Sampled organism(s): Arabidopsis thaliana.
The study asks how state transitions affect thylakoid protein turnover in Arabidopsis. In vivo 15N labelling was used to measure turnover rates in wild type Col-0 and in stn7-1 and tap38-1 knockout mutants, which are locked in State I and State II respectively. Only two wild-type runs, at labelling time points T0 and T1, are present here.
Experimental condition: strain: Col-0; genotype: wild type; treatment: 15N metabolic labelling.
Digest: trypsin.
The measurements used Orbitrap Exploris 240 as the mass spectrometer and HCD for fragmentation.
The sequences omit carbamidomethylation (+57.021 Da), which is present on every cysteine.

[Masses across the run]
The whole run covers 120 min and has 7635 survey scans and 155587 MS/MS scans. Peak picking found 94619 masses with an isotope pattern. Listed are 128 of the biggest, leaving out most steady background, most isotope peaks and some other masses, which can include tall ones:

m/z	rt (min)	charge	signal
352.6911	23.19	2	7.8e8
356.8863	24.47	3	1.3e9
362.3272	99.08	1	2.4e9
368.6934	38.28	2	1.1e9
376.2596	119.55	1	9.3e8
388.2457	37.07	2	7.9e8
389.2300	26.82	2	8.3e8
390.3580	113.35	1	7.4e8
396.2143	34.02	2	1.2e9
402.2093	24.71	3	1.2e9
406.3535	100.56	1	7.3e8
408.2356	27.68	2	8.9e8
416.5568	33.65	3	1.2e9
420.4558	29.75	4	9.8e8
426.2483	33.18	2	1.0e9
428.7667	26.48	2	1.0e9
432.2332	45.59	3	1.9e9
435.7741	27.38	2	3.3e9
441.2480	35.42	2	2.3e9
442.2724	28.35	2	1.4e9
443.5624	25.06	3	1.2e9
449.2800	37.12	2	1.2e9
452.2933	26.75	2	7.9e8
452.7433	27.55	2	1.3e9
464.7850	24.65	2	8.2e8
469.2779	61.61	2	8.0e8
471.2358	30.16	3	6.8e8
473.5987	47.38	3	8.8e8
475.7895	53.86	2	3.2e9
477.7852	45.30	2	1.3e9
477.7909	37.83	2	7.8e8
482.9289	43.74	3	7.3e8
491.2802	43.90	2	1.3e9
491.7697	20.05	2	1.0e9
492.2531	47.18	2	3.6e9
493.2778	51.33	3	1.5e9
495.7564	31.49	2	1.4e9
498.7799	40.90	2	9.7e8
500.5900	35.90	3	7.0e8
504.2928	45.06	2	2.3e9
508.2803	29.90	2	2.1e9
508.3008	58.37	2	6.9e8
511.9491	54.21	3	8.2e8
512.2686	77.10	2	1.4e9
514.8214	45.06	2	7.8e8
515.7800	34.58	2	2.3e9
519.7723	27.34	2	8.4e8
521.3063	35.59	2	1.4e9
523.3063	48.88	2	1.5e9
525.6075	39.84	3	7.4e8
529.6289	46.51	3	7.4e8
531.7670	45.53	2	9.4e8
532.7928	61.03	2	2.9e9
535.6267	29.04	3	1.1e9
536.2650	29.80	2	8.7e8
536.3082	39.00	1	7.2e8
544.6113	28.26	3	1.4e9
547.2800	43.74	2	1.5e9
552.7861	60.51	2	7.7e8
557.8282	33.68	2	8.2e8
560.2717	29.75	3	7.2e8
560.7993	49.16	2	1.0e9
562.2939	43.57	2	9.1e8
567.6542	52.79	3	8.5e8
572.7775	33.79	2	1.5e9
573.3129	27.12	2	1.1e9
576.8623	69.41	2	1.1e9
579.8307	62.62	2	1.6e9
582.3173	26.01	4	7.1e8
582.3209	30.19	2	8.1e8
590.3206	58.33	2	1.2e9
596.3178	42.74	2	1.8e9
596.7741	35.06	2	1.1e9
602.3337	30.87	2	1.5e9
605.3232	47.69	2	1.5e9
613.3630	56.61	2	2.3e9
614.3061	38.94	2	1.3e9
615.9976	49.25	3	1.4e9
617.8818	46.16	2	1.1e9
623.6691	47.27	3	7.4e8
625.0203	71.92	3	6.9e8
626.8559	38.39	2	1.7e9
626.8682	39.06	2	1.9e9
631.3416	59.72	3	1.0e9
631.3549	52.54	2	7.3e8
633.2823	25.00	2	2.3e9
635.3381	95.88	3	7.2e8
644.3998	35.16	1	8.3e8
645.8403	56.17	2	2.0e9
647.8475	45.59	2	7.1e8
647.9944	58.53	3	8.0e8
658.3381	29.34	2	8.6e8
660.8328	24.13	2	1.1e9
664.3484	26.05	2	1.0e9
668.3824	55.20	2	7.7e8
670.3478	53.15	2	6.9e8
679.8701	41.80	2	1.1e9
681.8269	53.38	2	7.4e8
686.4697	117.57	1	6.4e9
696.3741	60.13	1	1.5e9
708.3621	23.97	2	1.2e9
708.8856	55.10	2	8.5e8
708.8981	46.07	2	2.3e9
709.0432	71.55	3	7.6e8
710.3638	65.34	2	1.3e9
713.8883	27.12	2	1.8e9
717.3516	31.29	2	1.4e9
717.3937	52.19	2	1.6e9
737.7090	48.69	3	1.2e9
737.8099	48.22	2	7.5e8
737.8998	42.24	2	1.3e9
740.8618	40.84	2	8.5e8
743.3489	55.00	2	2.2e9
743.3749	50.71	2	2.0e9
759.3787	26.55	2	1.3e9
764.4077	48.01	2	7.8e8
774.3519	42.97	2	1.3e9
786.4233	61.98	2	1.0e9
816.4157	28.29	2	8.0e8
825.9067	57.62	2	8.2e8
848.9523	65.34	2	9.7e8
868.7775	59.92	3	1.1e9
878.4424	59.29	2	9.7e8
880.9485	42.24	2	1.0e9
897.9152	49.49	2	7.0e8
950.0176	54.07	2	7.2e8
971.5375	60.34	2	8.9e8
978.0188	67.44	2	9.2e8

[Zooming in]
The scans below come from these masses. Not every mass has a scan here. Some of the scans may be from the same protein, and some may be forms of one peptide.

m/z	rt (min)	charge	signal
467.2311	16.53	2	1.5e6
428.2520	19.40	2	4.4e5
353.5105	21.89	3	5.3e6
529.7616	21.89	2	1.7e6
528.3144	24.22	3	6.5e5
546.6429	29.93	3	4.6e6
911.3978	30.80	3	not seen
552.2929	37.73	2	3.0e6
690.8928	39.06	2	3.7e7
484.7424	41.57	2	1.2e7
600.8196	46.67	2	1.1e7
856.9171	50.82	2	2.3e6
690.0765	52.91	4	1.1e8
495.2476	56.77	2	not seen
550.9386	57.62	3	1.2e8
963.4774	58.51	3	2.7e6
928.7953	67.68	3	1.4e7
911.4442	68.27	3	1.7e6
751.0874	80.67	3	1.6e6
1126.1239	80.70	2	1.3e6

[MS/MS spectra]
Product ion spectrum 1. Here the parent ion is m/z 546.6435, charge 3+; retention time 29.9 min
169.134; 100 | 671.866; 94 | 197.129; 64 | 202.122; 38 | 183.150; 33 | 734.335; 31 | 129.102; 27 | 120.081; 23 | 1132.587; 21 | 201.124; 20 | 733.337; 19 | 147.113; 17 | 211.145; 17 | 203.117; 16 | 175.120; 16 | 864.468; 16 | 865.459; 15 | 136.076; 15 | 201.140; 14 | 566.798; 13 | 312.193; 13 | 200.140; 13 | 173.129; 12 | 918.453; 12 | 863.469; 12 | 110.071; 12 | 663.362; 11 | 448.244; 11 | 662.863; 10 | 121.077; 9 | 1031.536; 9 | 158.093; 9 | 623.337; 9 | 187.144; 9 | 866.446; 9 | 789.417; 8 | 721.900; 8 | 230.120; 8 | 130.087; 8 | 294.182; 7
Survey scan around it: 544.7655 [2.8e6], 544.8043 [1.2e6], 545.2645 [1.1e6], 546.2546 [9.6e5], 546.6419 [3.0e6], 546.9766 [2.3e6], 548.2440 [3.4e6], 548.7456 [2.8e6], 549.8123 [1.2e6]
Matches: {"VPVPLTLEQQEKEK": "99%"}
From: Ycf3-interacting protein 1, chloroplastic (Y3IP1, Q9LU01)
Fragment matches: y1 at 147.11; y6 at 789.42; y7 at 918.45; y8 at 1031.54; y9 at 1132.59; y9^2 at 566.80; y10^2 at 623.34; y11^2 at 671.87; y11^3 at 448.24; b2 at 197.13; y1-18 at 129.10; y1-17 at 130.09; y11-18^2 at 662.86; a2 at 169.13; int(PL-28) at 183.15; int(PL) at 211.15; int(PVP) at 294.18; int(PLT) at 312.19; y11-18^2 13C at 663.36

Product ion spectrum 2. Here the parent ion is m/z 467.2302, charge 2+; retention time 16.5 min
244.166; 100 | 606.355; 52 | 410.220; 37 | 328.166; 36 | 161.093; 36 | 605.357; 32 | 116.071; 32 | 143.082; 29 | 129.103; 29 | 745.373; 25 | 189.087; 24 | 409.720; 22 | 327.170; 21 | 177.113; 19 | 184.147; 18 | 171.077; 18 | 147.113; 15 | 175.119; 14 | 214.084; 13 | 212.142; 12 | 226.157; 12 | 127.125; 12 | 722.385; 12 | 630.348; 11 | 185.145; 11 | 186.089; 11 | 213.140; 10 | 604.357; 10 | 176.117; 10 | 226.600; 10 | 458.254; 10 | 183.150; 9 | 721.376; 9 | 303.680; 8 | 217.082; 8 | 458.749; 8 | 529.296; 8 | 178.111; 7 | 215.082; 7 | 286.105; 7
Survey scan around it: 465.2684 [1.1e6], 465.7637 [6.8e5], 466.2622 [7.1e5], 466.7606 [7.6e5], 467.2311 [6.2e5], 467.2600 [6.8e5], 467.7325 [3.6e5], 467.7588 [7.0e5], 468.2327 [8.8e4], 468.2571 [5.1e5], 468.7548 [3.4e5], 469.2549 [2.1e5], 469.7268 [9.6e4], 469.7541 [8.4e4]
Matches: {"STDTGIDPK": "99%"}
From: Ycf3-interacting protein 1, chloroplastic (Y3IP1, Q9LU01)
Fragment matches: y1 at 147.11; y2 at 244.17; y5 at 529.30; y6 at 630.35; y7 at 745.37; b2 at 189.09; y1-18 at 129.10; y2-18 at 226.16; b2-18 at 171.08; b3-18 at 286.11; a2 at 161.09

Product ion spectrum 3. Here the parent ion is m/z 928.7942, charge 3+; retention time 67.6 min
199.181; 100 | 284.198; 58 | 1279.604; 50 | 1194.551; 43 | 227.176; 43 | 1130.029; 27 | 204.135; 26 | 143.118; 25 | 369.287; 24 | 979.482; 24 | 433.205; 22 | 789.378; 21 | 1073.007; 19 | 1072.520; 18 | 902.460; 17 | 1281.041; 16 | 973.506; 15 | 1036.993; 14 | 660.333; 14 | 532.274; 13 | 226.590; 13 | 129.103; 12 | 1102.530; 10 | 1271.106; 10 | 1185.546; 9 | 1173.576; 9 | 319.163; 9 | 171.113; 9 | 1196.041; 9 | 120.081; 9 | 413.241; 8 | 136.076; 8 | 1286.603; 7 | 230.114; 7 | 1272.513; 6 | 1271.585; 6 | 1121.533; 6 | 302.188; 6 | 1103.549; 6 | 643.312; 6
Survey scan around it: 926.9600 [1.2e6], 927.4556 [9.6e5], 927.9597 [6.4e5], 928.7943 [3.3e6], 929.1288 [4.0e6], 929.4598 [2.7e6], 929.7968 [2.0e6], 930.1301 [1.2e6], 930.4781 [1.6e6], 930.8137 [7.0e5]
Matches: {"LLGIEDADTPSRDDLAEALEQVNDGK": "99%"}
From: Ycf3-interacting protein 1, chloroplastic (Y3IP1, Q9LU01)
Fragment matches: y2 at 204.14; y3 at 319.16; y4 at 433.21; y5 at 532.27; y6 at 660.33; y7 at 789.38; y8 at 902.46; y9 at 973.51; y11 at 1173.58; y18^2 at 979.48; y19^2 at 1036.99; y20^2 at 1072.52; y21^2 at 1130.03; y22^2 at 1194.55; y24^2 at 1279.60; b2 at 227.18; b3 at 284.20; y1-18 at 129.10; y6-17 at 643.31; y22-18^2 at 1185.55; a2 at 199.18; int(LG-28) at 143.12; int(LG) at 171.11; int(LGIE) at 413.24

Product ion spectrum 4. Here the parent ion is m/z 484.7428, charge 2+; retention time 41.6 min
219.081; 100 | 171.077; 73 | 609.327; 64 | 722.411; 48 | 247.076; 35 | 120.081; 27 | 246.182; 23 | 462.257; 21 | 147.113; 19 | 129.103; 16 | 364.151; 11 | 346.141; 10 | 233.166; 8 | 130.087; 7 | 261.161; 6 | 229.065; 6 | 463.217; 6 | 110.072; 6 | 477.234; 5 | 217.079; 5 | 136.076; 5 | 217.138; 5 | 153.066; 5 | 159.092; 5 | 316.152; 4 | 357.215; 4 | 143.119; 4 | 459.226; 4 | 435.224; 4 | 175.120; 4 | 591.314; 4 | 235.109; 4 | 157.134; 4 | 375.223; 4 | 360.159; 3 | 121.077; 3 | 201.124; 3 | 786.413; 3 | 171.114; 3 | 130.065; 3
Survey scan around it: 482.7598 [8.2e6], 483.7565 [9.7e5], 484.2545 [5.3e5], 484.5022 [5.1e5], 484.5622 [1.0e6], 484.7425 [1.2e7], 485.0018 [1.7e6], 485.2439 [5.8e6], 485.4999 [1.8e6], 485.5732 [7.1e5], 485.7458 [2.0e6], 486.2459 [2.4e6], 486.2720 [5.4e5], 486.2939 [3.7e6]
Matches: {"DMIFSEVK": "99%"}
From: Ycf3-interacting protein 1, chloroplastic (Y3IP1, Q9LU01)
Fragment matches: y1 at 147.11; y2 at 246.18; y3 at 375.22; y4 at 462.26; y5 at 609.33; y6 at 722.41; b2 at 247.08; b3 at 360.16; y1-18 at 129.10; y1-17 at 130.09; y3-18 at 357.22; y5-18 at 591.31; b2-18 at 229.07; a2 at 219.08; int(IF-28) at 233.17; int(FS) at 235.11; int(IF) at 261.16; int(SEV) at 316.15; int(FSE-18) at 346.14; int(FSE) at 364.15; int(FSEV) at 463.22; int(IFSE) at 477.23; immonium F at 120.08

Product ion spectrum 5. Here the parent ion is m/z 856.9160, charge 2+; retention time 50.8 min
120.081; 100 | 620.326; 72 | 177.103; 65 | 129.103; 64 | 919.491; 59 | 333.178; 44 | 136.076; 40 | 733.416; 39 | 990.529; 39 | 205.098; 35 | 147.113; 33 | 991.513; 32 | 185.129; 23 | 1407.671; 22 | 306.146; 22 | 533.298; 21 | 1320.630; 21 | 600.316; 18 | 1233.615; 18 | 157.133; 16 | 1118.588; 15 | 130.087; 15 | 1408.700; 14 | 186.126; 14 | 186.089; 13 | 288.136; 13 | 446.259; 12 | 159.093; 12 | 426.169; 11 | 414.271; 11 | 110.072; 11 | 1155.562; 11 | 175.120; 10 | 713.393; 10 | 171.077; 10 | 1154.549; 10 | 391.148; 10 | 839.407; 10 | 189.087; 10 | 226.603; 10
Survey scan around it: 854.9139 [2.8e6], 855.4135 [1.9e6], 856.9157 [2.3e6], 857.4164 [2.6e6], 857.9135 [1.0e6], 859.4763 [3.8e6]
Matches: {"GFTSSDQAWISSIGEK": "99%"}
From: Protein COFACTOR ASSEMBLY OF COMPLEX C SUBUNIT B CCB4, chloroplastic (CCB4, Q6NQK9)
Fragment matches: y1 at 147.11; y3 at 333.18; y4 at 446.26; y5 at 533.30; y6 at 620.33; y7 at 733.42; y8 at 919.49; y9 at 990.53; y10 at 1118.59; y11 at 1233.62; y13 at 1407.67; b2 at 205.10; b3 at 306.15; y1-18 at 129.10; y1-17 at 130.09; b3-18 at 288.14; a2 at 177.10; int(TS-18) at 171.08; int(TS) at 189.09; int(TSSD) at 391.15; immonium F at 120.08; immonium W at 159.09

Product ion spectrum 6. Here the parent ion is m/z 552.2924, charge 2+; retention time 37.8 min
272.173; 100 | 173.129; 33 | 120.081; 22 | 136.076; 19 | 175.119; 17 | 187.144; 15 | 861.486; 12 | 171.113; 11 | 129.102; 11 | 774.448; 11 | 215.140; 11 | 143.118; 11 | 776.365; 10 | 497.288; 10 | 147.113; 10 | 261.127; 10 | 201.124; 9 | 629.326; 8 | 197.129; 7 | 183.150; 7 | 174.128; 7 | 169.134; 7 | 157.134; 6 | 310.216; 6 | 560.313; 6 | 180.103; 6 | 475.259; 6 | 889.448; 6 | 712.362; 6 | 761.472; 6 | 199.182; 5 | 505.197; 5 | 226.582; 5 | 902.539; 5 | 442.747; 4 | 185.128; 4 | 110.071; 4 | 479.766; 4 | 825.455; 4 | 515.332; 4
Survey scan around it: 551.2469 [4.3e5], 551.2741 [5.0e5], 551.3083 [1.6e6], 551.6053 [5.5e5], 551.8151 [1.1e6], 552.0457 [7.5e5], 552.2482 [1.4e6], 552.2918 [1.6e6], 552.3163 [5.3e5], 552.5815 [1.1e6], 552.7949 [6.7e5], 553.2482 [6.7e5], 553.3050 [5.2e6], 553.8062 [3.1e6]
Matches: {"LTIM[+15.9949]IEDPR": "99%"}
From: Ycf3-interacting protein 1, chloroplastic (Y3IP1, Q9LU01)
Fragment matches: y1 at 175.12; y2 at 272.17; y5 at 629.33; y6 at 776.37; y7 at 889.45; b2 at 215.14; b4 at 475.26; y6-64 at 712.36; y7-64 at 825.46; b2-18 at 197.13; b3-18 at 310.22; a2 at 187.14; int(IM[+15.9949]) at 261.13; int(M[+15.9949]IED) at 505.20

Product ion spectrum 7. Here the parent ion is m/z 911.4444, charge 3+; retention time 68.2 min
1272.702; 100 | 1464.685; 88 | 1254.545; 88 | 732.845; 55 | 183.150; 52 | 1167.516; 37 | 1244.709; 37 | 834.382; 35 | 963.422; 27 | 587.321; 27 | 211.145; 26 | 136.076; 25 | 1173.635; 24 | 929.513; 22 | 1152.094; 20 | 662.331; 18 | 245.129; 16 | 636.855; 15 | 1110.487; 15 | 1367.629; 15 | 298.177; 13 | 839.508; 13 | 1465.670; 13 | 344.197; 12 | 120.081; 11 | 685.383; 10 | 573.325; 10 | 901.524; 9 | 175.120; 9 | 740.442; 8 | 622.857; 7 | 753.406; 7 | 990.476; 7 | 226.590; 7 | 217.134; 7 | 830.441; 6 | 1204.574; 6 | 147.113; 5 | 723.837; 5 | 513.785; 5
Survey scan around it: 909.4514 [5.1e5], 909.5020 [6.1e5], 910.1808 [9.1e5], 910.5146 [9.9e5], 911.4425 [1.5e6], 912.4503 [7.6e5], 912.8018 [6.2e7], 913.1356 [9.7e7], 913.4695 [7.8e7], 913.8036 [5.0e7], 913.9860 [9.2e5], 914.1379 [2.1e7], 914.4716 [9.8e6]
Matches: {"LNVEWDSAAAIEEVDVDDEQGVVTK selected as M+1": "35%"}
From: Ycf3-interacting protein 1, chloroplastic (Y3IP1, Q9LU01), if the peptide is right
Fragment matches: y1 at 147.11; y9 at 990.48; y11 at 1204.57

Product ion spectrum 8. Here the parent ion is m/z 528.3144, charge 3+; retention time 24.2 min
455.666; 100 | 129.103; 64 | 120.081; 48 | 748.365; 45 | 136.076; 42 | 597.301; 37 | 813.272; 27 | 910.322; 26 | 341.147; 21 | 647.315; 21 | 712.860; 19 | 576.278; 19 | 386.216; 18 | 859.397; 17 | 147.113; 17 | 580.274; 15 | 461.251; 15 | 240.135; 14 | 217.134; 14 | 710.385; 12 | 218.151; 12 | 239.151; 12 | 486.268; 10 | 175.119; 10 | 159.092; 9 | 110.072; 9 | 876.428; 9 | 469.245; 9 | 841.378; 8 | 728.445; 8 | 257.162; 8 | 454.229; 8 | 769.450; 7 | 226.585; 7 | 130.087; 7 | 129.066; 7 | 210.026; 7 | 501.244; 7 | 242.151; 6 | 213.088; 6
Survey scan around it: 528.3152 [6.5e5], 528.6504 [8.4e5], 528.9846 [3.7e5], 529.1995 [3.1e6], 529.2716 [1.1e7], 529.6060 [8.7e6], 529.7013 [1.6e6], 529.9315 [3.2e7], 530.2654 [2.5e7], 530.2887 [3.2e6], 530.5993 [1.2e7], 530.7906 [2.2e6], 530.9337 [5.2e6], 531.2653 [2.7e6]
Matches: {"KESGGIAVITINRPK": "60%"}
From: Probable enoyl-CoA hydratase 1, peroxisomal (ECHIA, Q6NL24), if the peptide is right
Fragment matches: y1 at 147.11; y6 at 728.45; y1-18 at 129.10; y1-17 at 130.09; b2-18 at 240.14

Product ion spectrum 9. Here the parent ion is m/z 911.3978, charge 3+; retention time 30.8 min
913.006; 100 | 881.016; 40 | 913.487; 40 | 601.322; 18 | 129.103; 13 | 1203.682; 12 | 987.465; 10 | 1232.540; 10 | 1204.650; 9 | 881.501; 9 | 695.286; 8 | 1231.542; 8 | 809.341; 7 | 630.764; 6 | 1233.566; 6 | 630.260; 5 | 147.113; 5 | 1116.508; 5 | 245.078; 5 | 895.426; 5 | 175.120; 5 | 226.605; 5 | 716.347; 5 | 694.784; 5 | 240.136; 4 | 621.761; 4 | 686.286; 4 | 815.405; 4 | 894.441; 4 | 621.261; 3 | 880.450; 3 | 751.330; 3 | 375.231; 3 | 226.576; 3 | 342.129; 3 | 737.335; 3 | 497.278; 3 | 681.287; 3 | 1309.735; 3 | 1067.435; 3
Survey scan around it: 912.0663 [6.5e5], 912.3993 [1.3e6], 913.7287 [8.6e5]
Matches: {"EKQNRDDEEDEIDEGDVDPEDLK": "90%"}
From: Ycf3-interacting protein 1, chloroplastic (Y3IP1, Q9LU01)
Fragment matches: y1 at 147.11; y5 at 601.32; y6 at 716.35; y9 at 987.47; y10 at 1116.51; y11 at 1231.54; y13^2 at 737.34; b10^2 at 630.26; b11^2 at 694.78; b12^2 at 751.33; y1-18 at 129.10; b2-18 at 240.14; b10-18^2 at 621.26; int(DPE) at 342.13; b10-18^2 13C at 621.76; b10^2 13C at 630.76; y11 13C at 1232.54

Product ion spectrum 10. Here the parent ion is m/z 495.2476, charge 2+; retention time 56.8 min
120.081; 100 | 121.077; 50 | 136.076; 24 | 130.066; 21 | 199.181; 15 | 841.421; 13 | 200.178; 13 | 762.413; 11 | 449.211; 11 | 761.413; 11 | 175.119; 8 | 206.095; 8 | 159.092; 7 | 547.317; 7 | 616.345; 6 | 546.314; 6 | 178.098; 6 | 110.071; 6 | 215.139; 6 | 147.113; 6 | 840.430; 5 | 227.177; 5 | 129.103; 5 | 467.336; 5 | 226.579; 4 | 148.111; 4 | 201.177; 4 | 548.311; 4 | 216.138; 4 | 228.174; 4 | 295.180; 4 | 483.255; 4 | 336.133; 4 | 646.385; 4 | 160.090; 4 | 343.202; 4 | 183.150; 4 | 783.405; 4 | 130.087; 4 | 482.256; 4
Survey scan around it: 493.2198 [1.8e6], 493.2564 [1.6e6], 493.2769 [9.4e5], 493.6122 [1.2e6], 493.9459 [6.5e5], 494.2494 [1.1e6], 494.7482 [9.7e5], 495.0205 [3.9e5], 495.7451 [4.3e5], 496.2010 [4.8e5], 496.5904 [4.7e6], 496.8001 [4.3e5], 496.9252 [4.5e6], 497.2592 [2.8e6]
Matches: {"FDLFSMTK selected as M+1": "30%"}
From: Protein kinase superfamily protein (At4g24810, F4JRQ4), if the peptide is right
Fragment matches: y1 at 147.11; y7 at 841.42; y1-18 at 129.10; y1-17 at 130.09; y4-17 at 449.21; immonium F at 120.08

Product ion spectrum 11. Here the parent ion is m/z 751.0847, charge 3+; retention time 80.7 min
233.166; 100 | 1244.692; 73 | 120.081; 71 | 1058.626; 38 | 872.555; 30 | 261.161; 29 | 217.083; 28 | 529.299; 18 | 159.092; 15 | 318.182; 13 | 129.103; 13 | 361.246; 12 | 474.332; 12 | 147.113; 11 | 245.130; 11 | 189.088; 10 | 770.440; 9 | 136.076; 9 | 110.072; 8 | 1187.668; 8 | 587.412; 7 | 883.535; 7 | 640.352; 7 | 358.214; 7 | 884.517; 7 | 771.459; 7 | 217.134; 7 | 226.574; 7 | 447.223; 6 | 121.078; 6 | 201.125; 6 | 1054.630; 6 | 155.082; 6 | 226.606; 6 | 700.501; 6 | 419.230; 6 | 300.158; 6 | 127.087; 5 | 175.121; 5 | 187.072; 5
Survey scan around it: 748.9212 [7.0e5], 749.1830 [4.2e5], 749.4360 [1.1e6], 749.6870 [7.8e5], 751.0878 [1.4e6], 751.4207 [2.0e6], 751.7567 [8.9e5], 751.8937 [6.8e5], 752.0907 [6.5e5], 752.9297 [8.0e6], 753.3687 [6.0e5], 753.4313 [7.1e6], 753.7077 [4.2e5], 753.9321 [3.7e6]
Matches: {"SELPFLPANTQAVILQPLGDK": "90%"}
From: Protein COFACTOR ASSEMBLY OF COMPLEX C SUBUNIT B CCB4, chloroplastic (CCB4, Q6NQK9)
Fragment matches: y1 at 147.11; y5 at 529.30; y7 at 770.44; y8 at 883.54; b2 at 217.08; y1-18 at 129.10; a2 at 189.09; int(LPF) at 358.21; int(PFLPAN) at 640.35; immonium F at 120.08

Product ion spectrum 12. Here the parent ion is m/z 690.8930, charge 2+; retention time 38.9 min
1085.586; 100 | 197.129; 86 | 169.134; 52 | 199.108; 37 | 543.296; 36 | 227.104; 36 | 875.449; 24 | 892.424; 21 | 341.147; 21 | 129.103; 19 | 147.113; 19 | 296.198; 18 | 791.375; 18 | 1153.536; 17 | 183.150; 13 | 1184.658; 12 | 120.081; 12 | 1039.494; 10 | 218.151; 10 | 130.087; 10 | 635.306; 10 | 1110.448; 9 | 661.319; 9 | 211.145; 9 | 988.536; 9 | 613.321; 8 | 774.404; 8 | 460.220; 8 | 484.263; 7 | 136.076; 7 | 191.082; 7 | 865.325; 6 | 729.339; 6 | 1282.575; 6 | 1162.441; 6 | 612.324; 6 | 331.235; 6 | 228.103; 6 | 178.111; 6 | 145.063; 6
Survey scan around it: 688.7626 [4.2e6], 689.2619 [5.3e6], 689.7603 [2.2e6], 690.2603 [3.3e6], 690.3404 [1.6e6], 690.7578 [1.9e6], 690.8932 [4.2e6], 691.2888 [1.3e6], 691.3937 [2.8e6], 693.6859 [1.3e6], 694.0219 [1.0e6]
Compared with scan 1, the neutral mass is about 257.14 Da lighter. Recurring here: scan 1's b2 and y1. Shifted by that mass, divided by the ion's charge: that scan's y7 to 661.32 (y5 here), y8 to 774.40 (y6 here), y9 to 875.45 (y7 here), y11^2 to 543.30 (y9^2 here).
Matches: {"VPVPLTLEQQEK": "99%"}
From: Ycf3-interacting protein 1, chloroplastic (Y3IP1, Q9LU01)
Fragment matches: y1 at 147.11; y5 at 661.32; y6 at 774.40; y7 at 875.45; y8 at 988.54; y9 at 1085.59; y9^2 at 543.30; y10 at 1184.66; b2 at 197.13; b3 at 296.20; y1-18 at 129.10; y1-17 at 130.09; a2 at 169.13; int(PL-28) at 183.15; int(PL) at 211.15

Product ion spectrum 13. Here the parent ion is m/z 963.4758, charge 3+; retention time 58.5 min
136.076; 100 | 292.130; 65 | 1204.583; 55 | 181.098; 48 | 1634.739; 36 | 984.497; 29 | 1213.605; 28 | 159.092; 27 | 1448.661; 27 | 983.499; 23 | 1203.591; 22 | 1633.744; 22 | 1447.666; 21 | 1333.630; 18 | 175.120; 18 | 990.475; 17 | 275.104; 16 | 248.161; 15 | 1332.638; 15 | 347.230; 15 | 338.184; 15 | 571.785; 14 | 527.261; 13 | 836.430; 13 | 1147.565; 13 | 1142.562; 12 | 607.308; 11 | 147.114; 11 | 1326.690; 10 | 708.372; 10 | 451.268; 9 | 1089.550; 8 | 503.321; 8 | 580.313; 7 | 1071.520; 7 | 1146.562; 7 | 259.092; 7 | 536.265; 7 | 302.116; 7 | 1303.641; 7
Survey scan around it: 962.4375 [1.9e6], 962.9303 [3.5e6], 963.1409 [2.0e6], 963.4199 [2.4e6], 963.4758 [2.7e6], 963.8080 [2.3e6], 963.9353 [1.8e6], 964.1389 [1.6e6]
Matches: {"RLNVEWDSAAAIEEVDVDDEQGVVTK selected as M+1": "90%"}
From: Ycf3-interacting protein 1, chloroplastic (Y3IP1, Q9LU01)
Fragment matches: y1 at 147.11; y2 at 248.16; y3 at 347.23; y5 at 503.32; y9 at 990.48; y10 at 1089.55; y11 at 1204.58; y12 at 1303.64; b9 at 1071.52; b9^2 at 536.27; b10 at 1142.56; b10^2 at 571.79; b11 at 1213.61; b11^2 at 607.31; b12 at 1326.69; b9-18^2 at 527.26; immonium W at 159.09

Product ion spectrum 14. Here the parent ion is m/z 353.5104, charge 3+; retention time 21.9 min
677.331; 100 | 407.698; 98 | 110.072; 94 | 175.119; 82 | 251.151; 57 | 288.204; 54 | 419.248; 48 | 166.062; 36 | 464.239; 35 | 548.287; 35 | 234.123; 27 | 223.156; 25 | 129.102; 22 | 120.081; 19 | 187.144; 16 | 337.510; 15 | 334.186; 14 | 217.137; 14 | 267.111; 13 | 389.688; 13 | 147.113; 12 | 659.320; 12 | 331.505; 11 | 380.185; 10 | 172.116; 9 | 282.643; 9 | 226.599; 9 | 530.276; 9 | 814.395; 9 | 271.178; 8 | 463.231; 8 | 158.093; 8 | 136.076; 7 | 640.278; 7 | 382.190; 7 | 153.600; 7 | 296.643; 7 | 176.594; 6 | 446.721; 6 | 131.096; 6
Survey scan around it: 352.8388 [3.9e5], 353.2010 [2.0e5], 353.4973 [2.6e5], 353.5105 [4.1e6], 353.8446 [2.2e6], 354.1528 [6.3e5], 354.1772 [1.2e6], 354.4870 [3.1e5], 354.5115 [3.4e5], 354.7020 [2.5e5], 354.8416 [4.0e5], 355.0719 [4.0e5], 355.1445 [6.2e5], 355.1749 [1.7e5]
Matches: {"MLHEEMIR": "99%"}
From: Ycf3-interacting protein 1, chloroplastic (Y3IP1, Q9LU01)
Fragment matches: y1 at 175.12; y2 at 288.20; y3 at 419.25; y4 at 548.29; y5 at 677.33; y6 at 814.40; y6^2 at 407.70; y7^2 at 464.24; b3 at 382.19; b5 at 640.28; y1-17 at 158.09; y2-17 at 271.18; y4-18 at 530.28; y5-18 at 659.32; a2 at 217.14; int(LH-28) at 223.16; int(LH) at 251.15; int(HE) at 267.11; immonium H at 110.07

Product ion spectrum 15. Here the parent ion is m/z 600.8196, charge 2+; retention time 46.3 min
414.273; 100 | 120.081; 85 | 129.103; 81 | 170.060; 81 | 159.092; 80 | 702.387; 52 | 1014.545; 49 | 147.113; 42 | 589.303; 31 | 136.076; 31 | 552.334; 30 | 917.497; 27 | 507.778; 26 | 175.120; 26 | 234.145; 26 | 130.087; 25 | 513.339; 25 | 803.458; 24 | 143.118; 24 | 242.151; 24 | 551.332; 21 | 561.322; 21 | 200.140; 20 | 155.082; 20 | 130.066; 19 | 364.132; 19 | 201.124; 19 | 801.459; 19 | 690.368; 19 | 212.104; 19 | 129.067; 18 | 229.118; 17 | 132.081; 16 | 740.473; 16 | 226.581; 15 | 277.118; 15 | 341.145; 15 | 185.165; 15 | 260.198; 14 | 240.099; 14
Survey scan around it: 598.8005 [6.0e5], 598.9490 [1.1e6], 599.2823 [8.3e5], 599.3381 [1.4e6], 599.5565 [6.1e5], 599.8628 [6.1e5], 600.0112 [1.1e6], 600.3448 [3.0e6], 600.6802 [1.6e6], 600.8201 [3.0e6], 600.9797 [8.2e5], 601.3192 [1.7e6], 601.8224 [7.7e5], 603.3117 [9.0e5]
Matches: {"WPNLEVEVSK": "99%"}
From: Ycf3-interacting protein 1, chloroplastic (Y3IP1, Q9LU01)
Fragment matches: y1 at 147.11; y2 at 234.15; y5 at 561.32; y6 at 690.37; y7 at 803.46; y8 at 917.50; y9 at 1014.55; y9^2 at 507.78; y1-18 at 129.10; y1-17 at 130.09; immonium W at 159.09
Another precursor seems to contribute: KM[+15.9949]VDVLVEQNIVPGIK/3 at m/z 600.01, with y2 at 260.20; y4 at 414.27; y5 at 513.34; b5 at 589.30; b6 at 702.39; y7 at 740.47; b7 at 801.46

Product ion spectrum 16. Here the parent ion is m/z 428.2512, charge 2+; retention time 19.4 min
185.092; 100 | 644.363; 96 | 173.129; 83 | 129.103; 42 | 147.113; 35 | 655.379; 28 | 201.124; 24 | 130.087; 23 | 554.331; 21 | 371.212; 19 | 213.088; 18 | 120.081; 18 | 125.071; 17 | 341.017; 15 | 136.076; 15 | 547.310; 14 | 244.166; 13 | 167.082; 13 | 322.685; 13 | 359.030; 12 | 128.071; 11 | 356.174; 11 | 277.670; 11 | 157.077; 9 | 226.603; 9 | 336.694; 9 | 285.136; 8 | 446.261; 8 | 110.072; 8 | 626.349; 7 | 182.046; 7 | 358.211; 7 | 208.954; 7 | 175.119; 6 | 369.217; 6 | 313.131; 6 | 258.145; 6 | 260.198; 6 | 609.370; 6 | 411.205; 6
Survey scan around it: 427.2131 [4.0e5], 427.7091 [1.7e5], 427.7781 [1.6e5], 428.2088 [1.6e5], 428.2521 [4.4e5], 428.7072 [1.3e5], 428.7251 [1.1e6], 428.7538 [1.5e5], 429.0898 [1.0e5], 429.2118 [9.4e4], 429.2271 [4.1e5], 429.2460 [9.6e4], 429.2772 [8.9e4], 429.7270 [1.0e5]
Matches: {"SITPVNPK": "99%"}
From: Protein COFACTOR ASSEMBLY OF COMPLEX C SUBUNIT B CCB4, chloroplastic (CCB4, Q6NQK9)
Fragment matches: y1 at 147.11; y2 at 244.17; y3 at 358.21; y5 at 554.33; y5^2 at 277.67; y6 at 655.38; b2 at 201.12; y1-18 at 129.10; y1-17 at 130.09; a2 at 173.13

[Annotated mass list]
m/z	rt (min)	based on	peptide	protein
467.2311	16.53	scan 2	STDTGIDPK	Y3IP1
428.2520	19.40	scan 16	SITPVNPK	CCB4
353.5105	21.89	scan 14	MLHEEMIR	Y3IP1
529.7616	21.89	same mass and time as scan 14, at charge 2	MLHEEMIR	Y3IP1
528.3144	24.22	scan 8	KESGGIAVITINRPK (uncertain)	ECHIA, if the peptide is right
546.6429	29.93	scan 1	VPVPLTLEQQEKEK	Y3IP1
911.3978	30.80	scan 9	EKQNRDDEEDEIDEGDVDPEDLK	Y3IP1
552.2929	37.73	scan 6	LTIM[+15.9949]IEDPR	Y3IP1
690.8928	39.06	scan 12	VPVPLTLEQQEK	Y3IP1
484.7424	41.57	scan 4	DMIFSEVK	Y3IP1
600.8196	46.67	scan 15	WPNLEVEVSK	Y3IP1
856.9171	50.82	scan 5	GFTSSDQAWISSIGEK	CCB4
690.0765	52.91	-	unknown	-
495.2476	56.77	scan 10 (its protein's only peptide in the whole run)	FDLFSMTK selected as M+1 (only a guess)	Protein kinase superfamily protein (F4JRQ4), if the peptide is right (rests on one peptide)
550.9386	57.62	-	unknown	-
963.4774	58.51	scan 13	RLNVEWDSAAAIEEVDVDDEQGVVTK selected as M+1	Y3IP1
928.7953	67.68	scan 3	LLGIEDADTPSRDDLAEALEQVNDGK	Y3IP1
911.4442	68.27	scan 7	LNVEWDSAAAIEEVDVDDEQGVVTK selected as M+1 (only a guess)	Y3IP1, if the peptide is right
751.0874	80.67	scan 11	SELPFLPANTQAVILQPLGDK	CCB4
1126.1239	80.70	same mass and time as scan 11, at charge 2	SELPFLPANTQAVILQPLGDK	CCB4

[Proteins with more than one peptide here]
- Scans 1, 2, 3, 4, 6, 9, 12, 13, 14 and 15: 10 peptides of Ycf3-interacting protein 1, chloroplastic (Y3IP1, Q9LU01). These scans cover residues 74-108, 125-141, 148-173, 183-200, 211-219 and 224-249 of its 280 residues. Scan 7 may belong here too.
- Scans 5, 11 and 16: 3 peptides of Protein COFACTOR ASSEMBLY OF COMPLEX C SUBUNIT B CCB4, chloroplastic (CCB4, Q6NQK9). These scans cover residues 128-135, 230-250 and 262-277 of its 297 residues.